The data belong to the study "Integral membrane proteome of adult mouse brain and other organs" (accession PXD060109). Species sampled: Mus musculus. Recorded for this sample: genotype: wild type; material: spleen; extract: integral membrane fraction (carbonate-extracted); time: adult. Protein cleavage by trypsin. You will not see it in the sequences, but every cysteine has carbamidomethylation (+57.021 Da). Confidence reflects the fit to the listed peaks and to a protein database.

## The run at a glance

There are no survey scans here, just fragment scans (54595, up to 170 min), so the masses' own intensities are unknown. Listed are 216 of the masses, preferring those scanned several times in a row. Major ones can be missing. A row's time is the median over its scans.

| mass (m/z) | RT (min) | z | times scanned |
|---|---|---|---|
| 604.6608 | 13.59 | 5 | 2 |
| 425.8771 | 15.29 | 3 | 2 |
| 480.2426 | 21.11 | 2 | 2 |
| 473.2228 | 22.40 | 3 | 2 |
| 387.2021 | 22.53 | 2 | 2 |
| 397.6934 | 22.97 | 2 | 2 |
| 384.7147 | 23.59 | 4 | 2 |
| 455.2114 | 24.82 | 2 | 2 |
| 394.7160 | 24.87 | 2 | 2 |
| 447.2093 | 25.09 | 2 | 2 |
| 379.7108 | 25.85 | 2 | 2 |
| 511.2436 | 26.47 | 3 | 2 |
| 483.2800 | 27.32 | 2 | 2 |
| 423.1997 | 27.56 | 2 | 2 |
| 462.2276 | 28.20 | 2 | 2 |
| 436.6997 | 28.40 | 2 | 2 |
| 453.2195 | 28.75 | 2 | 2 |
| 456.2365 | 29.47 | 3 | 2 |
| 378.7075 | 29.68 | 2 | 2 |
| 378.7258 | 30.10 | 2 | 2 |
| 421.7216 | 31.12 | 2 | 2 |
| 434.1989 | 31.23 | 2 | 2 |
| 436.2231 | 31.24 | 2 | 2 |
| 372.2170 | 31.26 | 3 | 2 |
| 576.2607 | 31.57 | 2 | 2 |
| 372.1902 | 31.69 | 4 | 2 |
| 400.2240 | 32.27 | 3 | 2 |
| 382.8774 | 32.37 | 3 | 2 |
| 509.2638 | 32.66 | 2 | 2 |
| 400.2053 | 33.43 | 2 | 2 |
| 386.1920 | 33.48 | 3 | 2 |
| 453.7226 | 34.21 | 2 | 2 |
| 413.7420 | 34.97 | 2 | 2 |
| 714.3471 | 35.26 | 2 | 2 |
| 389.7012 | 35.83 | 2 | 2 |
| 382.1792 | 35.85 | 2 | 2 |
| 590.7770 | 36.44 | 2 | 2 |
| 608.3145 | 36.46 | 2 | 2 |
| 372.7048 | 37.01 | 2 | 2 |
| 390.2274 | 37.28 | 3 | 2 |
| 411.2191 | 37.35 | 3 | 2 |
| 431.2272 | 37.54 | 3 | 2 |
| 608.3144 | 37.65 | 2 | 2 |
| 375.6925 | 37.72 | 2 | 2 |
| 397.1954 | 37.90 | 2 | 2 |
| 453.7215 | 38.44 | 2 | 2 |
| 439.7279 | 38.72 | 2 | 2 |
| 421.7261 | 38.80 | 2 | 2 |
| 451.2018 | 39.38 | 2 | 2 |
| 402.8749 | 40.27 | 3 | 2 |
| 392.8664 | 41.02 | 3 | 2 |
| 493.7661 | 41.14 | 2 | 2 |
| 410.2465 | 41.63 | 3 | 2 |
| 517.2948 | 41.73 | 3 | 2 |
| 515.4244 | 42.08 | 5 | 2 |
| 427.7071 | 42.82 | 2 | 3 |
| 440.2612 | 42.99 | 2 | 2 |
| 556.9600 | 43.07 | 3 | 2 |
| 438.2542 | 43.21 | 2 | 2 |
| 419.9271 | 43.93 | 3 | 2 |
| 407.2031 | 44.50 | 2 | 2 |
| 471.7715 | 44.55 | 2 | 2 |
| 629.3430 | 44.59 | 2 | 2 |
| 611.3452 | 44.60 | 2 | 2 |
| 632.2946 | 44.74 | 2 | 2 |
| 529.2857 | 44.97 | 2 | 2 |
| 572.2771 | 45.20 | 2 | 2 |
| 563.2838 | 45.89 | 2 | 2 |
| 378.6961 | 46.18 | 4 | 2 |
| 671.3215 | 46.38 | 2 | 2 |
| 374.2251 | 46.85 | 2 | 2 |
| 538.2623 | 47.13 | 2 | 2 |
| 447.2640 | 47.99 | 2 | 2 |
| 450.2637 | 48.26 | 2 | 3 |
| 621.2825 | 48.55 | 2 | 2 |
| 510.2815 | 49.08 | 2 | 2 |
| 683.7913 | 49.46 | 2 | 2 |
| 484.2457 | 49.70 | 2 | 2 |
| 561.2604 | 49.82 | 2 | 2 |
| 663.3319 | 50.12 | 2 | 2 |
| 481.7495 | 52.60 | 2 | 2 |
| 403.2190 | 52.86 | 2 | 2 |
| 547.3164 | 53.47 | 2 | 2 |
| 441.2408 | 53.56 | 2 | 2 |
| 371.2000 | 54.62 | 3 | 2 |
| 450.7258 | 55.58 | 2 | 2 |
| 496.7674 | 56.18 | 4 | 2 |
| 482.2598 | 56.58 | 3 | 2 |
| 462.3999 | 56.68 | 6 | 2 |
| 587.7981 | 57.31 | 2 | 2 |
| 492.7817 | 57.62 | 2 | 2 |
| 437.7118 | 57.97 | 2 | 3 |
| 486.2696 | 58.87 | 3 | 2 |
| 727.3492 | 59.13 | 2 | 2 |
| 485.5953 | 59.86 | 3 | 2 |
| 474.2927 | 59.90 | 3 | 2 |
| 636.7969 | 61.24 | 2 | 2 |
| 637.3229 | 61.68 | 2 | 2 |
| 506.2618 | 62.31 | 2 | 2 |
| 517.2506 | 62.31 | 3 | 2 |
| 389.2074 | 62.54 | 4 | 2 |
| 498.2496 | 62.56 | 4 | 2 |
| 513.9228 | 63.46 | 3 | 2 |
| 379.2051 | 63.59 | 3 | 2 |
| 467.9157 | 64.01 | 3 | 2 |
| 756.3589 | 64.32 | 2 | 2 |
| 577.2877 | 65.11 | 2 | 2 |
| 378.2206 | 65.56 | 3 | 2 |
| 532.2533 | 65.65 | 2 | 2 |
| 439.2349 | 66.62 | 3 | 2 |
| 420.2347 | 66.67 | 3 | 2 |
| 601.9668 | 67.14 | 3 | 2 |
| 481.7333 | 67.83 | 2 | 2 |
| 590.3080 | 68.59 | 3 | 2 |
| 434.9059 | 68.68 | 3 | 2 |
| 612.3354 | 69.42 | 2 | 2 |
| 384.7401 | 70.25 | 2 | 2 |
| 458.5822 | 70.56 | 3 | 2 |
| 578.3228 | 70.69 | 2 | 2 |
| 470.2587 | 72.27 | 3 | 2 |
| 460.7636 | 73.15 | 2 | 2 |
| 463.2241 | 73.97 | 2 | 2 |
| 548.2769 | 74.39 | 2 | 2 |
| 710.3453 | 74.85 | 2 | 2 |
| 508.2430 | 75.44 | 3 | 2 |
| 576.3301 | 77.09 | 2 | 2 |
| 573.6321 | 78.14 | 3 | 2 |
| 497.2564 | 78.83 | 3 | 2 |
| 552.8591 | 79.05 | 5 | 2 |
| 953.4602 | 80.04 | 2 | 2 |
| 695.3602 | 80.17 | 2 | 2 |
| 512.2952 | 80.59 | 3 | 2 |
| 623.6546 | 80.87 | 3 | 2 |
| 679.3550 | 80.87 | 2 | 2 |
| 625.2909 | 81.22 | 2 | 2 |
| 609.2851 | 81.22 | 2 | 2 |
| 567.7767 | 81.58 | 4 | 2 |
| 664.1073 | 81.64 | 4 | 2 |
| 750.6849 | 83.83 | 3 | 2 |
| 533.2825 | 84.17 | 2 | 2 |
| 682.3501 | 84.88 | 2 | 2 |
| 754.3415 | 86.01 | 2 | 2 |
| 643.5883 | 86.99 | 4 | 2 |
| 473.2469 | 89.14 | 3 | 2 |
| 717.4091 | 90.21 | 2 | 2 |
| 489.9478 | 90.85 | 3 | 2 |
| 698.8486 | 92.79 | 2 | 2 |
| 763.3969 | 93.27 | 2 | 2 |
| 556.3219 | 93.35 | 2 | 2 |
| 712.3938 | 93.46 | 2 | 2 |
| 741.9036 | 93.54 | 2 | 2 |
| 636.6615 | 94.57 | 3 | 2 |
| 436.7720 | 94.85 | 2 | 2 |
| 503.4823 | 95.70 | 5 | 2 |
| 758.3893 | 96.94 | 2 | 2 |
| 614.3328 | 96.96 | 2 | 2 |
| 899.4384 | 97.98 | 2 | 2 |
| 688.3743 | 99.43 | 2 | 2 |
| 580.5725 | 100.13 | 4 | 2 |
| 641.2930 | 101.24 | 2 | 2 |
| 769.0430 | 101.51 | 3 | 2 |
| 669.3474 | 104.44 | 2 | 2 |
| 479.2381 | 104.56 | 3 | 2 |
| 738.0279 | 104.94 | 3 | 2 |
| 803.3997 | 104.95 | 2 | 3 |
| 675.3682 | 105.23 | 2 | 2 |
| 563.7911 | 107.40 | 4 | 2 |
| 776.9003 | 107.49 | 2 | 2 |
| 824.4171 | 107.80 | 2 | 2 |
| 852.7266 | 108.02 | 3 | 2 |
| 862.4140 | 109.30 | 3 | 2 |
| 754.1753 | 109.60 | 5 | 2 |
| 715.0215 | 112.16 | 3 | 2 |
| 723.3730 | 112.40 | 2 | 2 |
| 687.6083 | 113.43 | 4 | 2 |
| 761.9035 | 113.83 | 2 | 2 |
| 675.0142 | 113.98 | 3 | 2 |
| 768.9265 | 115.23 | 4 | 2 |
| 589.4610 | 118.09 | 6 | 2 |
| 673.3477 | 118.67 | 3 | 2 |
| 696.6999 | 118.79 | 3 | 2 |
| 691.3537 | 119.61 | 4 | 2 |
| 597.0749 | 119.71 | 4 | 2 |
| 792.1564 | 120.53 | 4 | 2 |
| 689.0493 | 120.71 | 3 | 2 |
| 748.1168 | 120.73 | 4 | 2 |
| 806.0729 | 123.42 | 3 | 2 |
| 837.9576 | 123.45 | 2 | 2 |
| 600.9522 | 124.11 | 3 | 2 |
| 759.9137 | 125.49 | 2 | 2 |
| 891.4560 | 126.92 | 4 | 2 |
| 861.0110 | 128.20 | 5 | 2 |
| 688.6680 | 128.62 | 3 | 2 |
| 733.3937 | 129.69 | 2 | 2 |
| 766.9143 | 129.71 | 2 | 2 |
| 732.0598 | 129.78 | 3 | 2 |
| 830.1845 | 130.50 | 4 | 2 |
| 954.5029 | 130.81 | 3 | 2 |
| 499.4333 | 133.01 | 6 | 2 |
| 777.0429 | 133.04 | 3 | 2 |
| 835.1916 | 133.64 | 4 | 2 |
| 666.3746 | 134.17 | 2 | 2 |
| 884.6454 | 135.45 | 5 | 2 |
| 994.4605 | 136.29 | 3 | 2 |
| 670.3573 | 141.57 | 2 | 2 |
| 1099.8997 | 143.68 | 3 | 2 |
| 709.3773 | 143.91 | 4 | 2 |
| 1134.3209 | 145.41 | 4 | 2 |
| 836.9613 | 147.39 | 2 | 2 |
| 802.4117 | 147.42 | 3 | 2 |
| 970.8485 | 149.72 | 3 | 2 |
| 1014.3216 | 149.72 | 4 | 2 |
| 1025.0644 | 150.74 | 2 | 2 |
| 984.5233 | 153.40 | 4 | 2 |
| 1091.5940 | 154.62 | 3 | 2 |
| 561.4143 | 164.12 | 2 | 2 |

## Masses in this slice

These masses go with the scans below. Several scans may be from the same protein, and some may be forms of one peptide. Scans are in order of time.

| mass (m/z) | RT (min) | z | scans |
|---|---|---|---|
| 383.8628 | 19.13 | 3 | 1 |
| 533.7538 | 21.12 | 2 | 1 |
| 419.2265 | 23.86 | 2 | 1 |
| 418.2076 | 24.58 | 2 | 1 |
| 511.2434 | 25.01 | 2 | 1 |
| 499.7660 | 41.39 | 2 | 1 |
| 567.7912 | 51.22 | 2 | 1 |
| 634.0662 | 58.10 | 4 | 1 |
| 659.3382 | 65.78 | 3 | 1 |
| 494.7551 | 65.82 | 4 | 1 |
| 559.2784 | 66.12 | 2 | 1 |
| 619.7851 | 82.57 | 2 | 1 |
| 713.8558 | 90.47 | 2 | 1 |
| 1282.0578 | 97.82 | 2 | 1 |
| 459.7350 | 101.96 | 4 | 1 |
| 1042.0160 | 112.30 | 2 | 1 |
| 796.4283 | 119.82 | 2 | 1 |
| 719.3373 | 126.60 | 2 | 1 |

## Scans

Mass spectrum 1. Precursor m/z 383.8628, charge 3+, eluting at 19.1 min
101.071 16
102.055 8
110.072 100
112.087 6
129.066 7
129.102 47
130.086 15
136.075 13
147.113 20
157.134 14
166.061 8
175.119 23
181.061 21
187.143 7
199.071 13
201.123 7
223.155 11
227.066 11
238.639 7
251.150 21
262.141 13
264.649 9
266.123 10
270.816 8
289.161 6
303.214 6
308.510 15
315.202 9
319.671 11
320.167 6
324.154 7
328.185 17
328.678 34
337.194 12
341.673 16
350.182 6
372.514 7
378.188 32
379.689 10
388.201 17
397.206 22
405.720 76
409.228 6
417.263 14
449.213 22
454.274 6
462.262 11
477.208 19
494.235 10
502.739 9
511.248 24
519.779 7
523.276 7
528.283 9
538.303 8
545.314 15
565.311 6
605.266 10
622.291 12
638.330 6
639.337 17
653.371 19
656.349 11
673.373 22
Peptide call: (pyro)-QDLHQQNRK (confident, 99%)
Protein: Epithelial membrane protein 2 (Emp2, O88662)
Assigned peaks:
101.071 16 imm(Q)
102.055 8 ?
110.072 100 imm(H)
112.087 6 imm(R-NH3)
129.066 7 ?
129.102 47 y_1-H2O
130.086 15 y_1-NH3
136.075 13 ?
147.113 20 y_1
157.134 14 ?
166.061 8 ?
175.119 23 ?
181.061 21 ?
187.143 7 ?
199.071 13 a_2
201.123 7 ?
223.155 11 internal-LH-CO
227.066 11 b_2
238.639 7 ?
251.150 21 internal-LH
262.141 13 ?
264.649 9 y_4-NH3^2+
266.123 10 internal-HQ
270.816 8 y_6^3+
289.161 6 ?
303.214 6 y_2
308.510 15 y_7^3+
315.202 9 ?
319.671 11 ?
320.167 6 ?
324.154 7 ?
328.185 17 ?
328.678 34 y_5-NH3^2+
337.194 12 y_5^2+
341.673 16 ?
350.182 6 ?
372.514 7 ?
378.188 32 precursor-NH3^3+
379.689 10 ?
388.201 17 ?
397.206 22 y_6-NH3^2+
405.720 76 y_6^2+
409.228 6 ?
417.263 14 ?
449.213 22 a_4
454.274 6 ?
462.262 11 y_7^2+
477.208 19 b_4
494.235 10 internal-DLHQ
502.739 9 ?
511.248 24 ?
519.779 7 y_8^2+
523.276 7 ?
528.283 9 y_4-NH3
538.303 8 ?
545.314 15 y_4
565.311 6 ?
605.266 10 b_5
622.291 12 ?
638.330 6 ?
639.337 17 ?
653.371 19 ?
656.349 11 y_5-NH3
673.373 22 y_5

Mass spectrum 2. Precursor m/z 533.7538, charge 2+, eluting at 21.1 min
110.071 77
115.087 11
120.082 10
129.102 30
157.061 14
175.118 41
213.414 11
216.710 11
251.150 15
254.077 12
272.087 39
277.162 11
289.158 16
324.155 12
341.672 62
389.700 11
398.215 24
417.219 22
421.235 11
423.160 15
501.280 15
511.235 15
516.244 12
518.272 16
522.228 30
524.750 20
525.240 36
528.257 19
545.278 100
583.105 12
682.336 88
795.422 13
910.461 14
Peptide call: (fo)-QDLHQQNR (probable, 90%)
Protein: Epithelial membrane protein 2 (Emp2, O88662)
Assigned peaks:
110.071 77 imm(H)
115.087 11 ?
120.082 10 ?
129.102 30 ?
157.061 14 b_1
175.118 41 y_1
213.414 11 ?
216.710 11 ?
251.150 15 internal-LH
254.077 12 b_2-H2O
272.087 39 b_2
277.162 11 ?
289.158 16 y_2
324.155 12 ?
341.672 62 y_5^2+
389.700 11 y_6-NH3^2+
398.215 24 y_6^2+
417.219 22 y_3
421.235 11 ?
423.160 15 ?
501.280 15 ?
511.235 15 ?
516.244 12 ?
518.272 16 ?
522.228 30 b_4
524.750 20 precursor-H2O^2+
525.240 36 precursor-NH3^2+
528.257 19 ?
545.278 100 y_4
583.105 12 ?
682.336 88 y_5
795.422 13 y_6
910.461 14 ?

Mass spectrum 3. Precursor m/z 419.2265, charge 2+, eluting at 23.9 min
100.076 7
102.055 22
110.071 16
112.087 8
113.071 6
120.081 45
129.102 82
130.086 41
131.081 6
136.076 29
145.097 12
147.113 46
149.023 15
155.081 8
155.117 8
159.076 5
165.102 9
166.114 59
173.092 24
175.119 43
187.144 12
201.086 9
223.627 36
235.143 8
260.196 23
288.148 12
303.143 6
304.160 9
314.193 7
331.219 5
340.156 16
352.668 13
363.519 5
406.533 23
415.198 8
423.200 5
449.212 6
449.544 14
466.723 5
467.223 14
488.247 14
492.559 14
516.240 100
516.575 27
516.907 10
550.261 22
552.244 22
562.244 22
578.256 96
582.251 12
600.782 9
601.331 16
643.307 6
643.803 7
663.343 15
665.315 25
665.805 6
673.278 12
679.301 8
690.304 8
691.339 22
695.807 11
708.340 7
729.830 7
Peptide call: VHDPEIK (possible, 40%)
Protein: Serine/threonine-protein kinase WNK2 (Wnk2, Q3UH66), if the peptide is right
Assigned peaks:
100.076 7 ?
102.055 22 imm(E)
110.071 16 imm(H)
112.087 8 ?
113.071 6 ?
120.081 45 ?
129.102 82 y_1-H2O
130.086 41 y_1-NH3
131.081 6 ?
136.076 29 ?
145.097 12 ?
147.113 46 y_1
149.023 15 ?
155.081 8 ?
155.117 8 ?
159.076 5 ?
165.102 9 ?
166.114 59 ?
173.092 24 ?
175.119 43 ?
187.144 12 ?
201.086 9 ?
223.627 36 ?
235.143 8 ?
260.196 23 y_2
288.148 12 ?
303.143 6 ?
304.160 9 ?
314.193 7 ?
331.219 5 ?
340.156 16 ?
352.668 13 ?
363.519 5 ?
406.533 23 ?
415.198 8 ?
423.200 5 ?
449.212 6 b_4
449.544 14 ?
466.723 5 ?
467.223 14 ?
488.247 14 ?
492.559 14 ?
516.240 100 ?
516.575 27 ?
516.907 10 ?
550.261 22 a_5
552.244 22 ?
562.244 22 ?
578.256 96 b_5
582.251 12 ?
600.782 9 ?
601.331 16 ?
643.307 6 ?
643.803 7 ?
663.343 15 a_6
665.315 25 ?
665.805 6 ?
673.278 12 ?
679.301 8 ?
690.304 8 ?
691.339 22 b_6
695.807 11 ?
708.340 7 ?
729.830 7 ?

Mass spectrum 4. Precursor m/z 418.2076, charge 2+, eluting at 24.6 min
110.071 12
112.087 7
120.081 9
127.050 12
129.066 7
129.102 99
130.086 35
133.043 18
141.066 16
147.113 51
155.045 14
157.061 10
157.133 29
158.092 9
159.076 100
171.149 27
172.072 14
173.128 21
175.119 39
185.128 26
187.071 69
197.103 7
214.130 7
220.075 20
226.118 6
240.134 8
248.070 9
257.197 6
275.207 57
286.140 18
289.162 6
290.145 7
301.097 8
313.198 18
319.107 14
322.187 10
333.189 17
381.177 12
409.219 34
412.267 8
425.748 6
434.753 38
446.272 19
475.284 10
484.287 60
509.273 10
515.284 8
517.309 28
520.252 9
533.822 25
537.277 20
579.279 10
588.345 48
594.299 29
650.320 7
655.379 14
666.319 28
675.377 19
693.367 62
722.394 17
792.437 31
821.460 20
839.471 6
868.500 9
Peptide call: CSAALASR (confident, 99%)
Protein: Vitamin K epoxide reductase complex subunit 1-like protein 1 (Vkorc1l1, Q6TEK5)
Assigned peaks:
110.071 12 ?
112.087 7 imm(R-NH3)
120.081 9 ?
127.050 12 ?
129.066 7 ?
129.102 99 ?
130.086 35 ?
133.043 18 a_1
141.066 16 ?
147.113 51 ?
155.045 14 ?
157.061 10 ?
157.133 29 ?
158.092 9 y_1-NH3
159.076 100 ?
171.149 27 ?
172.072 14 ?
173.128 21 ?
175.119 39 y_1
185.128 26 ?
187.071 69 ?
197.103 7 ?
214.130 7 ?
220.075 20 a_2
226.118 6 ?
240.134 8 ?
248.070 9 b_2
257.197 6 ?
275.207 57 ?
286.140 18 ?
289.162 6 ?
290.145 7 ?
301.097 8 b_3-H2O
313.198 18 ?
319.107 14 b_3
322.187 10 ?
333.189 17 y_3
381.177 12 ?
409.219 34 ?
412.267 8 ?
425.748 6 ?
434.753 38 ?
446.272 19 y_4
475.284 10 ?
484.287 60 ?
509.273 10 ?
515.284 8 ?
517.309 28 y_5
520.252 9 ?
533.822 25 ?
537.277 20 ?
579.279 10 ?
588.345 48 y_6
594.299 29 ?
650.320 7 ?
655.379 14 ?
666.319 28 ?
675.377 19 y_7
693.367 62 ?
722.394 17 ?
792.437 31 ?
821.460 20 ?
839.471 6 ?
868.500 9 ?

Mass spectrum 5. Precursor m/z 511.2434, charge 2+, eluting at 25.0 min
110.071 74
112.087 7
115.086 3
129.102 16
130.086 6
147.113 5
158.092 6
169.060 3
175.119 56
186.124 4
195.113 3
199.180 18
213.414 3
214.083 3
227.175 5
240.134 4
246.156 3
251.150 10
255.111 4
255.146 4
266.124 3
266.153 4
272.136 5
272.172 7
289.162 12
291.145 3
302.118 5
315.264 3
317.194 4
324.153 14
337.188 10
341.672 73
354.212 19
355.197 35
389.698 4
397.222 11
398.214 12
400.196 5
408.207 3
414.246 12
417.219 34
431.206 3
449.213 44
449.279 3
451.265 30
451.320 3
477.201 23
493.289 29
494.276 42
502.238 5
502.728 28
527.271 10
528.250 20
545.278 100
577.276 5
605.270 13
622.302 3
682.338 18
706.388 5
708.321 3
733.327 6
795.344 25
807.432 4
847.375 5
Against scan 1, the neutral mass is about 128.09 Da lighter. The peaks in common include that scan's b_5. Shifted by that mass, divided by the ion's charge: scan 1's y_2 to 175.12 (y_1 here), y_4 to 417.22 (y_3 here), y_5 to 545.28 (y_4 here), y_6^2+ to 341.67 (y_5^2+ here), y_7^2+ to 398.21 (y_6^2+ here).
Peptide call: (pyro)-QDLHQQNR (confident, 99%)
Protein: Epithelial membrane protein 2 (Emp2, O88662)
Assigned peaks:
110.071 74 imm(H)
112.087 7 imm(R-NH3)
115.086 3 ?
129.102 16 ?
130.086 6 ?
147.113 5 ?
158.092 6 y_1-NH3
169.060 3 ?
175.119 56 y_1
186.124 4 ?
195.113 3 ?
199.180 18 ?
213.414 3 ?
214.083 3 ?
227.175 5 ?
240.134 4 ?
246.156 3 ?
251.150 10 internal-LH
255.111 4 ?
255.146 4 ?
266.124 3 internal-HQ
266.153 4 ?
272.136 5 y_2-NH3
272.172 7 ?
289.162 12 y_2
291.145 3 ?
302.118 5 ?
315.264 3 ?
317.194 4 ?
324.153 14 ?
337.188 10 ?
341.672 73 y_5^2+
354.212 19 ?
355.197 35 ?
389.698 4 y_6-NH3^2+
397.222 11 ?
398.214 12 y_6^2+
400.196 5 y_3-NH3
408.207 3 ?
414.246 12 ?
417.219 34 y_3
431.206 3 ?
449.213 44 ?
449.279 3 ?
451.265 30 ?
451.320 3 ?
477.201 23 ?
493.289 29 ?
494.276 42 ?
502.238 5 precursor-H2O^2+
502.728 28 precursor-NH3^2+
527.271 10 y_4-H2O
528.250 20 y_4-NH3
545.278 100 y_4
577.276 5 a_5
605.270 13 b_5
622.302 3 ?
682.338 18 y_5
706.388 5 ?
708.321 3 ?
733.327 6 b_6
795.344 25 ?
807.432 4 ?
847.375 5 b_7

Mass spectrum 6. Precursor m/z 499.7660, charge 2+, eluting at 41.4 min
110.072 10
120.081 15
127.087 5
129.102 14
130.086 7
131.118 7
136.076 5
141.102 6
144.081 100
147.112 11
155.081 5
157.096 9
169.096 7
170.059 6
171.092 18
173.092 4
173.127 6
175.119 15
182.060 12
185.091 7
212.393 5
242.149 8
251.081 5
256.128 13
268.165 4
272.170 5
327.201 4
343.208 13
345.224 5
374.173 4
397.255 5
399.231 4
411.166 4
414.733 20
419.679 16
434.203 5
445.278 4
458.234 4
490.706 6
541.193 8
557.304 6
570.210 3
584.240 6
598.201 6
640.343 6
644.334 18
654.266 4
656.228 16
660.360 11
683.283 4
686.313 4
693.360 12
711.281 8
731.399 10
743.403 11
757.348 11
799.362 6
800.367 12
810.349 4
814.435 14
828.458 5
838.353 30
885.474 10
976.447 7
Peptide call: SPAVSPDVAR (confident, 99%)
Protein: Sphingosine-1-phosphate transporter MFSD2B (Mfsd2b, Q3T9M1)
Assigned peaks:
110.072 10 ?
120.081 15 ?
127.087 5 ?
129.102 14 ?
130.086 7 ?
131.118 7 ?
136.076 5 ?
141.102 6 ?
144.081 100 ?
147.112 11 ?
155.081 5 ?
157.096 9 a_2
169.096 7 ?
170.059 6 ?
171.092 18 ?
173.092 4 ?
173.127 6 ?
175.119 15 y_1
182.060 12 ?
185.091 7 b_2
212.393 5 ?
242.149 8 ?
251.081 5 ?
256.128 13 b_3
268.165 4 ?
272.170 5 ?
327.201 4 ?
343.208 13 ?
345.224 5 y_3
374.173 4 ?
397.255 5 ?
399.231 4 ?
411.166 4 ?
414.733 20 ?
419.679 16 ?
434.203 5 ?
445.278 4 ?
458.234 4 ?
490.706 6 ?
541.193 8 ?
557.304 6 y_5
570.210 3 ?
584.240 6 ?
598.201 6 ?
640.343 6 ?
644.334 18 y_6
654.266 4 ?
656.228 16 ?
660.360 11 ?
683.283 4 ?
686.313 4 ?
693.360 12 ?
711.281 8 ?
731.399 10 ?
743.403 11 y_7
757.348 11 ?
799.362 6 ?
800.367 12 ?
810.349 4 ?
814.435 14 y_8
828.458 5 ?
838.353 30 ?
885.474 10 ?
976.447 7 ?
Probable co-eluting peptide: IGPASQGLQK, 2+, precursor 499.78. Ions: y_1 147.11, b_3 268.17, y_4 445.28, y_7 731.40, y_8 828.46, y_9 885.47

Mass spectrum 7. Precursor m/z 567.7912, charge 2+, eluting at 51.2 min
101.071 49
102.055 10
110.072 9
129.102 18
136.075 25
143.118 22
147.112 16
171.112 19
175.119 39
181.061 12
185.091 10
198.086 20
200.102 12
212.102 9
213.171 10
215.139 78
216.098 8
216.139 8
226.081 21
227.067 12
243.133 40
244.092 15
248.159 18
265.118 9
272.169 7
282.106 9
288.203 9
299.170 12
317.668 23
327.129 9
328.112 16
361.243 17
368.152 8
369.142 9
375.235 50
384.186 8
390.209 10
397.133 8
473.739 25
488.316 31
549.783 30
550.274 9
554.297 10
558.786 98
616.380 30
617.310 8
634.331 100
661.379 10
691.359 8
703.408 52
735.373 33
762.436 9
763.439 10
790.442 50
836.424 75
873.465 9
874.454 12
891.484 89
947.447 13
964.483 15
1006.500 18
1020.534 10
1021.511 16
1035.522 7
Peptide call: QDTSSQLSLR (confident, 99%)
Protein: Sphingosine-1-phosphate transporter MFSD2B (Mfsd2b, Q3T9M1)
Assigned peaks:
101.071 49 a_1
102.055 10 ?
110.072 9 ?
129.102 18 ?
136.075 25 ?
143.118 22 ?
147.112 16 ?
171.112 19 ?
175.119 39 y_1
181.061 12 ?
185.091 10 ?
198.086 20 ?
200.102 12 ?
212.102 9 ?
213.171 10 ?
215.139 78 ?
216.098 8 a_2
216.139 8 ?
226.081 21 b_2-H2O
227.067 12 b_2-NH3
243.133 40 ?
244.092 15 b_2
248.159 18 ?
265.118 9 ?
272.169 7 ?
282.106 9 ?
288.203 9 y_2
299.170 12 ?
317.668 23 ?
327.129 9 b_3-H2O
328.112 16 b_3-NH3
361.243 17 ?
368.152 8 ?
369.142 9 ?
375.235 50 y_3
384.186 8 ?
390.209 10 ?
397.133 8 ?
473.739 25 ?
488.316 31 y_4
549.783 30 ?
550.274 9 ?
554.297 10 ?
558.786 98 precursor-H2O^2+
616.380 30 y_5
617.310 8 ?
634.331 100 ?
661.379 10 ?
691.359 8 ?
703.408 52 y_6
735.373 33 ?
762.436 9 ?
763.439 10 ?
790.442 50 y_7
836.424 75 ?
873.465 9 y_8-H2O
874.454 12 y_8-NH3
891.484 89 y_8
947.447 13 ?
964.483 15 ?
1006.500 18 y_9
1020.534 10 ?
1021.511 16 ?
1035.522 7 ?
Probable co-eluting peptide: VAQTTPFNTR, 2+, precursor 567.80. Ions: b_2 171.11, b_3 299.17, y_3 390.21, y_5 634.33, y_6 735.37, y_7 836.42, y_8 964.48, y_9 1035.52

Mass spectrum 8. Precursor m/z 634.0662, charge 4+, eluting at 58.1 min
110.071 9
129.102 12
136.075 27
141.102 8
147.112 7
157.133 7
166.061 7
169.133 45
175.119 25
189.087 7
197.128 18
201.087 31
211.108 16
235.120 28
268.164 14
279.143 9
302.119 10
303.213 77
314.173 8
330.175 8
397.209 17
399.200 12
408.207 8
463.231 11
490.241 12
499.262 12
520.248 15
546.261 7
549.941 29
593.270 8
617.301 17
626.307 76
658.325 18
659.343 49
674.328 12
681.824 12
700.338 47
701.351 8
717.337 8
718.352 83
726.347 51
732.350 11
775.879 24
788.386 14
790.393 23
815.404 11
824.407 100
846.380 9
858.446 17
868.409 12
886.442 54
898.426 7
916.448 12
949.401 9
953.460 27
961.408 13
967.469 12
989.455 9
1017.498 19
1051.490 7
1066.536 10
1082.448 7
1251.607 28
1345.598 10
Peptide call: (ac)-SVPHGPTPAPVAEPHTQEPGSDKR (confident, 99%)
Protein: Sphingosine-1-phosphate transporter MFSD2B (Mfsd2b, Q3T9M1)
Assigned peaks:
110.071 9 imm(H)
129.102 12 ?
136.075 27 ?
141.102 8 ?
147.112 7 ?
157.133 7 ?
166.061 7 ?
169.133 45 internal-VP-CO
175.119 25 y_1
189.087 7 ?
197.128 18 internal-VP
201.087 31 internal-AE
211.108 16 b_2-H2O
235.120 28 internal-PH
268.164 14 internal-APV
279.143 9 ?
302.119 10 ?
303.213 77 y_2
314.173 8 ?
330.175 8 y_6^2+
397.209 17 internal-PVAE
399.200 12 b_8-H2O^2+
408.207 8 b_8^2+
463.231 11 b_4
490.241 12 internal-PHGPT
499.262 12 ?
520.248 15 b_5
546.261 7 ?
549.941 29 y_15^3+
593.270 8 internal-PHTQE
617.301 17 b_6
626.307 76 y_11^2+
658.325 18 ?
659.343 49 y_6
674.328 12 ?
681.824 12 y_12-H2O^2+
700.338 47 b_7-H2O
701.351 8 ?
717.337 8 y_13-H2O^2+
718.352 83 b_7
726.347 51 y_13^2+
732.350 11 ?
775.879 24 y_14^2+
788.386 14 y_7
790.393 23 ?
815.404 11 b_8
824.407 100 y_15^2+
846.380 9 ?
858.446 17 a_9
868.409 12 ?
886.442 54 b_9
898.426 7 ?
916.448 12 y_8
949.401 9 ?
953.460 27 ?
961.408 13 ?
967.469 12 ?
989.455 9 ?
1017.498 19 y_9
1051.490 7 ?
1066.536 10 ?
1082.448 7 ?
1251.607 28 y_11
1345.598 10 ?

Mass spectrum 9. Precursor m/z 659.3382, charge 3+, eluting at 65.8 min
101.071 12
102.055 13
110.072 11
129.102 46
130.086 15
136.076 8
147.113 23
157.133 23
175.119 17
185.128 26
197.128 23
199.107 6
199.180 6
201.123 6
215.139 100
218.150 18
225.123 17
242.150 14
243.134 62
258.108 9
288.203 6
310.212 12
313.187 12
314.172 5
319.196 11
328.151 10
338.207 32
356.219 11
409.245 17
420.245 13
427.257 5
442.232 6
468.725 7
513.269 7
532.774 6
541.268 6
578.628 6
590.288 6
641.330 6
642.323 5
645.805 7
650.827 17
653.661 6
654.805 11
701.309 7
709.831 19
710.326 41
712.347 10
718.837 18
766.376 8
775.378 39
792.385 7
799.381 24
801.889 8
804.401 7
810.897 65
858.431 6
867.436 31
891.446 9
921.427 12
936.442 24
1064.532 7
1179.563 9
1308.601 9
Peptide call: ELIALQEDKHSYETTAK (confident, 99%)
Protein: Sarcolemmal membrane-associated protein (Slmap, Q3URD3)
Assigned peaks:
101.071 12 imm(Q)
102.055 13 a_1
110.072 11 imm(H)
129.102 46 y_1-H2O
130.086 15 y_1-NH3
136.076 8 imm(Y)
147.113 23 y_1
157.133 23 internal-IA-CO
175.119 17 ?
185.128 26 internal-IA
197.128 23 ?
199.107 6 ?
199.180 6 ?
201.123 6 y_2-NH3
215.139 100 a_2
218.150 18 y_2
225.123 17 b_2-H2O
242.150 14 internal-LQ
243.134 62 b_2
258.108 9 internal-QE
288.203 6 ?
310.212 12 ?
313.187 12 internal-ALQ
314.172 5 ?
319.196 11 y_3
328.151 10 ?
338.207 32 b_3-H2O
356.219 11 b_3
409.245 17 b_4-H2O
420.245 13 y_4
427.257 5 b_4
442.232 6 internal-ALQE
468.725 7 y_8^2+
513.269 7 ?
532.774 6 y_9^2+
541.268 6 ?
578.628 6 y_15^3+
590.288 6 y_10^2+
641.330 6 ?
642.323 5 ?
645.805 7 y_11-H2O^2+
650.827 17 ?
653.661 6 precursor-NH3^3+
654.805 11 y_11^2+
701.309 7 ?
709.831 19 y_12-H2O^2+
710.326 41 y_12-NH3^2+
712.347 10 y_6
718.837 18 y_12^2+
766.376 8 y_13-H2O^2+
775.378 39 y_13^2+
792.385 7 ?
799.381 24 y_7
801.889 8 y_14-H2O^2+
804.401 7 ?
810.897 65 y_14^2+
858.431 6 y_15-H2O^2+
867.436 31 y_15^2+
891.446 9 ?
921.427 12 ?
936.442 24 y_8
1064.532 7 y_9
1179.563 9 y_10
1308.601 9 y_11

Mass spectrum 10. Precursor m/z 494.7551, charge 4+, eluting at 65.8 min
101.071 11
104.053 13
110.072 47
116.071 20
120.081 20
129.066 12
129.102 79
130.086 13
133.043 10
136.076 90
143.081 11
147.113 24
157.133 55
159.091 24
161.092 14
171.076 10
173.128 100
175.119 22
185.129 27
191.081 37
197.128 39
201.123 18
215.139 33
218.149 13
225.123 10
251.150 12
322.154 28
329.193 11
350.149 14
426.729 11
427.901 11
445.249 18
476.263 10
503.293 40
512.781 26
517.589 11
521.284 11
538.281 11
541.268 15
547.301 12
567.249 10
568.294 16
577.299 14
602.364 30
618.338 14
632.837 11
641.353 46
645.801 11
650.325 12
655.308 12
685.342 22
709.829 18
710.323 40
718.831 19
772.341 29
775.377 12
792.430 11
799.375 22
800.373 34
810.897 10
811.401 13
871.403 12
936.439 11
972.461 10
Same neutral mass as scan 9, at another charge and at about the same time. The peaks in common include scan 9's y_1, y_2, y_7, y_8, y_12^2+, y_13^2+ and y_14^2+.
Peptide call: ELIALQEDKHSYETTAK (confident, 99%)
Protein: Sarcolemmal membrane-associated protein (Slmap, Q3URD3)
Assigned peaks:
101.071 11 imm(Q)
104.053 13 ?
110.072 47 imm(H)
116.071 20 ?
120.081 20 ?
129.066 12 ?
129.102 79 y_1-H2O
130.086 13 y_1-NH3
133.043 10 ?
136.076 90 imm(Y)
143.081 11 ?
147.113 24 y_1
157.133 55 ?
159.091 24 ?
161.092 14 ?
171.076 10 ?
173.128 100 ?
175.119 22 ?
185.129 27 ?
191.081 37 ?
197.128 39 ?
201.123 18 y_2-NH3
215.139 33 a_2
218.149 13 y_2
225.123 10 b_2-H2O
251.150 12 ?
322.154 28 ?
329.193 11 ?
350.149 14 ?
426.729 11 ?
427.901 11 ?
445.249 18 ?
476.263 10 ?
503.293 40 ?
512.781 26 ?
517.589 11 ?
521.284 11 ?
538.281 11 ?
541.268 15 ?
547.301 12 ?
567.249 10 ?
568.294 16 ?
577.299 14 ?
602.364 30 ?
618.338 14 ?
632.837 11 b_11^2+
641.353 46 ?
645.801 11 y_11-H2O^2+
650.325 12 ?
655.308 12 ?
685.342 22 ?
709.829 18 y_12-H2O^2+
710.323 40 y_12-NH3^2+
718.831 19 y_12^2+
772.341 29 ?
775.377 12 y_13^2+
792.430 11 ?
799.375 22 y_7
800.373 34 ?
810.897 10 y_14^2+
811.401 13 y_14^2+ isotope
871.403 12 b_15-NH3^2+
936.439 11 y_8
972.461 10 ?

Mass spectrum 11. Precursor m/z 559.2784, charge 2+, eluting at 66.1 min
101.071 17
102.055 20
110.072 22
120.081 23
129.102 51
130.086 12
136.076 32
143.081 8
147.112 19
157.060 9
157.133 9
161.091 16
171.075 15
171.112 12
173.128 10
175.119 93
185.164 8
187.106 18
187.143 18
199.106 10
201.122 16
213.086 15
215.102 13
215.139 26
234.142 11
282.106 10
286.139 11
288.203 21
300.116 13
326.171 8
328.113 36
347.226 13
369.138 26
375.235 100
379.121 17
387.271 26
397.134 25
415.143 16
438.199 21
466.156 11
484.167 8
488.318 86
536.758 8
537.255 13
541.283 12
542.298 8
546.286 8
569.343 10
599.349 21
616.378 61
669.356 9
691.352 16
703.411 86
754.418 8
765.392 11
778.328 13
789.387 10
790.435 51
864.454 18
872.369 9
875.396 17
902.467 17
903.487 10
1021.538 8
Relative to scan 7, this peptide measures about 17.03 Da lighter. Recurring here: scan 7's y_1, y_2, y_3, y_4, y_5, y_6 and y_7.
Peptide call: (pyro)-QDTSSQLSLR (confident, 99%)
Protein: Sphingosine-1-phosphate transporter MFSD2B (Mfsd2b, Q3T9M1)
Assigned peaks:
101.071 17 imm(Q)
102.055 20 ?
110.072 22 ?
120.081 23 ?
129.102 51 ?
130.086 12 ?
136.076 32 ?
143.081 8 ?
147.112 19 ?
157.060 9 ?
157.133 9 ?
161.091 16 ?
171.075 15 ?
171.112 12 ?
173.128 10 internal-LS-CO
175.119 93 y_1
185.164 8 ?
187.106 18 ?
187.143 18 ?
199.106 10 ?
201.122 16 internal-LS
213.086 15 ?
215.102 13 ?
215.139 26 ?
234.142 11 ?
282.106 10 ?
286.139 11 ?
288.203 21 y_2
300.116 13 a_3
326.171 8 ?
328.113 36 b_3
347.226 13 ?
369.138 26 ?
375.235 100 y_3
379.121 17 ?
387.271 26 ?
397.134 25 b_4-H2O
415.143 16 b_4
438.199 21 ?
466.156 11 ?
484.167 8 b_5-H2O
488.318 86 y_4
536.758 8 ?
537.255 13 ?
541.283 12 ?
542.298 8 ?
546.286 8 ?
569.343 10 ?
599.349 21 y_5-NH3
616.378 61 y_5
669.356 9 ?
691.352 16 ?
703.411 86 y_6
754.418 8 ?
765.392 11 ?
778.328 13 ?
789.387 10 ?
790.435 51 y_7
864.454 18 ?
872.369 9 ?
875.396 17 ?
902.467 17 ?
903.487 10 ?
1021.538 8 ?

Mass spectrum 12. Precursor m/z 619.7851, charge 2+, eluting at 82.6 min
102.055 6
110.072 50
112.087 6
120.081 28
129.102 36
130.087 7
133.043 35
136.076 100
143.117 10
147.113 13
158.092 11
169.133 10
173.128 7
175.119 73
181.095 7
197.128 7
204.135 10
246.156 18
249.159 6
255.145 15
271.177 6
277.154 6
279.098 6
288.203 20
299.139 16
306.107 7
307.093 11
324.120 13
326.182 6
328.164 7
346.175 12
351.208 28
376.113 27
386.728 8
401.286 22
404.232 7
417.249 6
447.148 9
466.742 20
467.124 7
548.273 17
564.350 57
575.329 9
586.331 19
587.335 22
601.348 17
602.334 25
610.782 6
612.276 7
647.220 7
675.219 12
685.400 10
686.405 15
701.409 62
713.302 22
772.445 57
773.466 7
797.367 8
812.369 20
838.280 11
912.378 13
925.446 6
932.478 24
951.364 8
Peptide call: no peptide assigned

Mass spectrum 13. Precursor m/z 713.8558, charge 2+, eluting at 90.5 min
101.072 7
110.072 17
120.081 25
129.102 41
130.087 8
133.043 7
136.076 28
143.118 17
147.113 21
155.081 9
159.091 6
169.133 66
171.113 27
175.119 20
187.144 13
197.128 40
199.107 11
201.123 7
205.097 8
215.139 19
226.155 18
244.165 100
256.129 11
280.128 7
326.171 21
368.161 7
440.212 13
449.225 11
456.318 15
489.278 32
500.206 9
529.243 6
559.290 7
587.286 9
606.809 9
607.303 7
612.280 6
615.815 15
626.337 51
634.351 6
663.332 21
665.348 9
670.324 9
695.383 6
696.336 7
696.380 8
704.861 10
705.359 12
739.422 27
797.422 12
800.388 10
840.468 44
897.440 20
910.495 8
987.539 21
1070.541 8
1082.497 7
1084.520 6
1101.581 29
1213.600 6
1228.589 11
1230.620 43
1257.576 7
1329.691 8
Peptide call: TPGTCLYFSGVPK (confident, 99%)
Protein: Insulin-like growth factor-binding protein 3 receptor (Tmem219, Q9D123)
Assigned peaks:
101.072 7 ?
110.072 17 ?
120.081 25 imm(F)
129.102 41 y_1-H2O
130.087 8 y_1-NH3
133.043 7 imm(C(cam))
136.076 28 imm(Y)
143.118 17 ?
147.113 21 y_1
155.081 9 ?
159.091 6 ?
169.133 66 ?
171.113 27 a_2
175.119 20 ?
187.144 13 ?
197.128 40 ?
199.107 11 b_2
201.123 7 ?
205.097 8 ?
215.139 19 ?
226.155 18 y_2-H2O
244.165 100 y_2
256.129 11 b_3
280.128 7 ?
326.171 21 ?
368.161 7 ?
440.212 13 ?
449.225 11 ?
456.318 15 ?
489.278 32 ?
500.206 9 ?
529.243 6 internal-PGTCL
559.290 7 ?
587.286 9 ?
606.809 9 ?
607.303 7 ?
612.280 6 b_6-H2O
615.815 15 ?
626.337 51 ?
634.351 6 y_6
663.332 21 y_12^2+
665.348 9 ?
670.324 9 ?
695.383 6 ?
696.336 7 ?
696.380 8 ?
704.861 10 precursor-H2O^2+
705.359 12 precursor-H2O^2+ isotope
739.422 27 ?
797.422 12 y_7
800.388 10 ?
840.468 44 ?
897.440 20 ?
910.495 8 y_8
987.539 21 ?
1070.541 8 y_9
1082.497 7 ?
1084.520 6 ?
1101.581 29 ?
1213.600 6 ?
1228.589 11 y_11
1230.620 43 ?
1257.576 7 ?
1329.691 8 ?

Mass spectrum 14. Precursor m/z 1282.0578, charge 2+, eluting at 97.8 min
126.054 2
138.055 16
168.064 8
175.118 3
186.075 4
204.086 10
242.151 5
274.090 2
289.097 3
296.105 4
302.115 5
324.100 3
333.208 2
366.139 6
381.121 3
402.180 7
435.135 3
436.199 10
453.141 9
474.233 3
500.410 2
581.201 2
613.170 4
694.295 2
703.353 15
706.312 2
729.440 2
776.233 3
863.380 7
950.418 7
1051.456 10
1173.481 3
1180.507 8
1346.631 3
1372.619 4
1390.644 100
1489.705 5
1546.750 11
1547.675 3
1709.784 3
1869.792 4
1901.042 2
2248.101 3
Peptide call: LQCYECYGVPIETSCPAVTCR (confident, 99%)
Protein: Lymphocyte antigen 6C1 (Ly6c1, P0CW02) (or a close relative)
Assigned peaks:
126.054 2 ?
138.055 16 ?
168.064 8 ?
175.118 3 y_1
186.075 4 ?
204.086 10 ?
242.151 5 b_2
274.090 2 ?
289.097 3 internal-QC
296.105 4 internal-CY-CO
302.115 5 ?
324.100 3 internal-CY
333.208 2 ?
366.139 6 ?
381.121 3 internal-CYG
402.180 7 b_3
435.135 3 internal-CYE-H2O
436.199 10 y_3
453.141 9 internal-CYE
474.233 3 ?
500.410 2 ?
581.201 2 internal-QCYE
613.170 4 internal-CYEC
694.295 2 b_5
703.353 15 y_6
706.312 2 ?
729.440 2 ?
776.233 3 ?
863.380 7 y_7
950.418 7 y_8
1051.456 10 y_9
1173.481 3 b_9
1180.507 8 y_10
1346.631 3 ?
1372.619 4 y_12-H2O
1390.644 100 y_12
1489.705 5 y_13
1546.750 11 y_14
1547.675 3 ?
1709.784 3 y_15
1869.792 4 y_16
1901.042 2 ?
2248.101 3 ?

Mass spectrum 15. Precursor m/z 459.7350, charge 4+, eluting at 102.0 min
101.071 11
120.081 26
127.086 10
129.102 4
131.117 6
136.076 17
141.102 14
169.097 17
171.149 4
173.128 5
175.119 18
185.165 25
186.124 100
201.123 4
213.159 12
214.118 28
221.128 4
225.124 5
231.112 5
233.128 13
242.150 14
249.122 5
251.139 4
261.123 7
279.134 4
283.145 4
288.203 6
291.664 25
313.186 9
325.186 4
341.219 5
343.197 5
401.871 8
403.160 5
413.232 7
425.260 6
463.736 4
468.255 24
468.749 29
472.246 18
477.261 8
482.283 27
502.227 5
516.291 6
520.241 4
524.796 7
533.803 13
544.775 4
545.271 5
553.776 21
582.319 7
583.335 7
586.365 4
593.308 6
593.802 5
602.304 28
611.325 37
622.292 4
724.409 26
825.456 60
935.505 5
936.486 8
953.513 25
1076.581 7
Peptide call: FTVDGIPYFVDHNRR (confident, 99%)
Protein: E3 ubiquitin-protein ligase Itchy (Itch, Q8C863)
Assigned peaks:
101.071 11 ?
120.081 26 imm(F)
127.086 10 ?
129.102 4 ?
131.117 6 ?
136.076 17 imm(Y)
141.102 14 ?
169.097 17 ?
171.149 4 ?
173.128 5 ?
175.119 18 y_1
185.165 25 ?
186.124 100 ?
201.123 4 ?
213.159 12 ?
214.118 28 ?
221.128 4 a_2
225.124 5 ?
231.112 5 b_2-H2O
233.128 13 ?
242.150 14 ?
249.122 5 b_2
251.139 4 ?
261.123 7 ?
279.134 4 ?
283.145 4 ?
288.203 6 ?
291.664 25 y_4^2+
313.186 9 ?
325.186 4 ?
341.219 5 ?
343.197 5 ?
401.871 8 y_9^3+
403.160 5 ?
413.232 7 ?
425.260 6 ?
463.736 4 y_7-NH3^2+
468.255 24 ?
468.749 29 ?
472.246 18 y_7^2+
477.261 8 ?
482.283 27 ?
502.227 5 b_5-H2O
516.291 6 ?
520.241 4 b_5
524.796 7 ?
533.803 13 ?
544.775 4 y_8-H2O^2+
545.271 5 ?
553.776 21 y_8^2+
582.319 7 y_4
583.335 7 ?
586.365 4 ?
593.308 6 ?
593.802 5 ?
602.304 28 y_9^2+
611.325 37 ?
622.292 4 ?
724.409 26 ?
825.456 60 ?
935.505 5 ?
936.486 8 ?
953.513 25 ?
1076.581 7 ?

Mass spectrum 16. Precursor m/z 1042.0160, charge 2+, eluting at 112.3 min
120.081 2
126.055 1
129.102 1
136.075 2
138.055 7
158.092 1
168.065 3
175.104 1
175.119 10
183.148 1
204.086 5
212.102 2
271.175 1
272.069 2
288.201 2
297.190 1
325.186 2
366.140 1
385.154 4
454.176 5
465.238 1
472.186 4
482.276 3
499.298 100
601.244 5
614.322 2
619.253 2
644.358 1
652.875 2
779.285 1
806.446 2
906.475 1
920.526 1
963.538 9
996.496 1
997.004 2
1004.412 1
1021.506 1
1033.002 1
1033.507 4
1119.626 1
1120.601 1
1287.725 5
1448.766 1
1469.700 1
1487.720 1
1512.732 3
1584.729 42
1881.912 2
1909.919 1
Peptide call: (pyro)-QCLSFCPAGVPIRDPNIR (confident, 99%)
Protein: Lymphocyte antigen 6C1 (Ly6c1, P0CW02)
Assigned peaks:
120.081 2 imm(F)
126.055 1 ?
129.102 1 ?
136.075 2 ?
138.055 7 ?
158.092 1 y_1-NH3
168.065 3 ?
175.104 1 ?
175.119 10 y_1
183.148 1 ?
204.086 5 ?
212.102 2 internal-PN
271.175 1 y_2-NH3
272.069 2 b_2
288.201 2 y_2
297.190 1 ?
325.186 2 internal-PNI
366.140 1 ?
385.154 4 b_3
454.176 5 b_4-H2O
465.238 1 ?
472.186 4 b_4
482.276 3 y_4-NH3
499.298 100 y_4
601.244 5 b_5-H2O
614.322 2 y_5
619.253 2 b_5
644.358 1 y_12-NH3^2+
652.875 2 y_12^2+
779.285 1 b_6
806.446 2 ?
906.475 1 y_16^2+
920.526 1 ?
963.538 9 y_8-NH3
996.496 1 ?
997.004 2 ?
1004.412 1 ?
1021.506 1 ?
1033.002 1 precursor-H2O^2+
1033.507 4 precursor-NH3^2+
1119.626 1 y_10-NH3
1120.601 1 ?
1287.725 5 y_12-NH3
1448.766 1 ?
1469.700 1 b_13
1487.720 1 ?
1512.732 3 ?
1584.729 42 b_14
1881.912 2 ?
1909.919 1 ?

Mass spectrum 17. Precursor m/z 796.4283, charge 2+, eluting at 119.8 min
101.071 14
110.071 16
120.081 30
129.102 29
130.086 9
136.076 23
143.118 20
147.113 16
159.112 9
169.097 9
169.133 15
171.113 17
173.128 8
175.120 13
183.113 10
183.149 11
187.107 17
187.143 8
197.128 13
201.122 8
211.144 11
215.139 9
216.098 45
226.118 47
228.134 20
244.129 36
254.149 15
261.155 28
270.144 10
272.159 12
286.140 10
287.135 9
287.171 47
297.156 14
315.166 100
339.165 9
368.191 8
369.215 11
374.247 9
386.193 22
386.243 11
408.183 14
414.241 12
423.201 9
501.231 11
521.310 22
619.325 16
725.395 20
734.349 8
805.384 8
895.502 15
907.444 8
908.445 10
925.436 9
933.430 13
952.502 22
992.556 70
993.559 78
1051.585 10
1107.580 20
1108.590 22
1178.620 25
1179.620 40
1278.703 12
Peptide call: VSGAVADPVAGFFINK (confident, 99%)
Protein: Sphingosine-1-phosphate transporter MFSD2B (Mfsd2b, Q3T9M1)
Assigned peaks:
101.071 14 ?
110.071 16 ?
120.081 30 imm(F)
129.102 29 y_1-H2O
130.086 9 y_1-NH3
136.076 23 ?
143.118 20 internal-AV-CO
147.113 16 y_1
159.112 9 a_2
169.097 9 b_2-H2O
169.133 15 internal-PV-CO
171.113 17 internal-AV
173.128 8 ?
175.120 13 ?
183.113 10 ?
183.149 11 ?
187.107 17 b_2
187.143 8 ?
197.128 13 internal-PV
201.122 8 ?
211.144 11 ?
215.139 9 ?
216.098 45 internal-SGA
226.118 47 b_3-H2O
228.134 20 internal-IN
244.129 36 b_3
254.149 15 ?
261.155 28 y_2
270.144 10 ?
272.159 12 ?
286.140 10 internal-VAD
287.135 9 ?
287.171 47 a_4
297.156 14 b_4-H2O
315.166 100 b_4
339.165 9 ?
368.191 8 ?
369.215 11 ?
374.247 9 ?
386.193 22 ?
386.243 11 ?
408.183 14 ?
414.241 12 ?
423.201 9 internal-AGFF
501.231 11 ?
521.310 22 y_4
619.325 16 internal-PVAGFF
725.395 20 y_6
734.349 8 ?
805.384 8 ?
895.502 15 y_8
907.444 8 ?
908.445 10 ?
925.436 9 ?
933.430 13 ?
952.502 22 ?
992.556 70 y_9
993.559 78 y_9 isotope
1051.585 10 ?
1107.580 20 y_10
1108.590 22 y_10 isotope
1178.620 25 y_11
1179.620 40 ?
1278.703 12 ?

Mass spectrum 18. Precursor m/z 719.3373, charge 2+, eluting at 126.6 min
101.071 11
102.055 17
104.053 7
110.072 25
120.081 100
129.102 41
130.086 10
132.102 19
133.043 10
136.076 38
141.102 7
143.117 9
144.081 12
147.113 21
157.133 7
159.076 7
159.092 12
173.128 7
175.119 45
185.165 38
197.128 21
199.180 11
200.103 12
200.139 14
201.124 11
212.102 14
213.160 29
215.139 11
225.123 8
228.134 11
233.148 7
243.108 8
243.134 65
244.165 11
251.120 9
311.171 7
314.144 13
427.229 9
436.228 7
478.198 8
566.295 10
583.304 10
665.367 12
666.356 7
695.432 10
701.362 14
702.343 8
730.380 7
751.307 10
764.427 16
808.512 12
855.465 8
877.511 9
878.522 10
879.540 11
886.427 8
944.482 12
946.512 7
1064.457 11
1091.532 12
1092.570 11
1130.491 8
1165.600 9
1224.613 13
Peptide call: ASDGFCIAQNIEL (likely, 70%)
Protein: Lymphocyte antigen 6C1 (Ly6c1, P0CW02) (or a close relative), if the peptide is right
Assigned peaks:
101.071 11 imm(Q)
102.055 17 imm(E)
104.053 7 ?
110.072 25 ?
120.081 100 imm(F)
129.102 41 ?
130.086 10 ?
132.102 19 y_1
133.043 10 imm(C(cam))
136.076 38 ?
141.102 7 ?
143.117 9 ?
144.081 12 ?
147.113 21 ?
157.133 7 ?
159.076 7 b_2
159.092 12 ?
173.128 7 ?
175.119 45 ?
185.165 38 ?
197.128 21 ?
199.180 11 ?
200.103 12 ?
200.139 14 ?
201.124 11 ?
212.102 14 ?
213.160 29 ?
215.139 11 ?
225.123 8 ?
228.134 11 ?
233.148 7 ?
243.108 8 ?
243.134 65 y_2-H2O
244.165 11 ?
251.120 9 ?
311.171 7 ?
314.144 13 internal-AQN
427.229 9 internal-IAQN
436.228 7 ?
478.198 8 b_5
566.295 10 ?
583.304 10 ?
665.367 12 ?
666.356 7 ?
695.432 10 ?
701.362 14 ?
702.343 8 ?
730.380 7 ?
751.307 10 b_7
764.427 16 ?
808.512 12 ?
855.465 8 ?
877.511 9 ?
878.522 10 ?
879.540 11 ?
886.427 8 ?
944.482 12 ?
946.512 7 ?
1064.457 11 b_10
1091.532 12 ?
1092.570 11 ?
1130.491 8 ?
1165.600 9 ?
1224.613 13 ?

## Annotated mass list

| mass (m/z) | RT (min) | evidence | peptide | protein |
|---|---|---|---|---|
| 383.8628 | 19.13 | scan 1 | (pyro)-QDLHQQNRK | Emp2 |
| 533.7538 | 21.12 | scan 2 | (fo)-QDLHQQNR | Emp2 |
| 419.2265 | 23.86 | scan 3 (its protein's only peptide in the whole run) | VHDPEIK (only a guess) | Wnk2, if the peptide is right (rests on one peptide) |
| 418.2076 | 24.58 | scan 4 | CSAALASR | Vkorc1l1 |
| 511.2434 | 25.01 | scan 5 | (pyro)-QDLHQQNR | Emp2 |
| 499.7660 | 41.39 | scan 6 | SPAVSPDVAR | Mfsd2b |
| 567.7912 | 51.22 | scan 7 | QDTSSQLSLR | Mfsd2b |
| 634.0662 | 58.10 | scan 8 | (ac)-SVPHGPTPAPVAEPHTQEPGSDKR | Mfsd2b |
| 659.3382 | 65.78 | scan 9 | ELIALQEDKHSYETTAK | Slmap |
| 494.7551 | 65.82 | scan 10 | ELIALQEDKHSYETTAK | Slmap |
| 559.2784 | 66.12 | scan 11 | (pyro)-QDTSSQLSLR | Mfsd2b |
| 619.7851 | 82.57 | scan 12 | not assigned | - |
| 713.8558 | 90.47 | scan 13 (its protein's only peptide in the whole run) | TPGTCLYFSGVPK | Tmem219 (rests on one peptide) |
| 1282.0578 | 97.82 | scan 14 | LQCYECYGVPIETSCPAVTCR | Ly6c1 (or a close relative) |
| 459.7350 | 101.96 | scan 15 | FTVDGIPYFVDHNRR | Itch |
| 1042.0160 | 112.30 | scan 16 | (pyro)-QCLSFCPAGVPIRDPNIR | Ly6c1 |
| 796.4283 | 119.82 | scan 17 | VSGAVADPVAGFFINK | Mfsd2b |
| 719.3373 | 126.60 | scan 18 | ASDGFCIAQNIEL (uncertain) | Ly6c1 (or a close relative), if the peptide is right |

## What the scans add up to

- Scans 1, 2 and 5: 2 peptides of Epithelial membrane protein 2 (Emp2, O88662). These scans cover residues 126-134 of its 172 residues.
- Scans 6, 7, 8, 11 and 17: 4 peptides of Sphingosine-1-phosphate transporter MFSD2B (Mfsd2b, Q3T9M1). These scans cover residues 2-25, 79-94, 210-219 and 477-486 of its 494 residues.
- Scans 14 and 16: 2 peptides of Lymphocyte antigen 6C1 (Ly6c1, P0CW02). These scans cover residues 27-47 and 73-90 of its 131 residues. 1 of the peptides could also come from a close relative. Scan 18 may belong here too.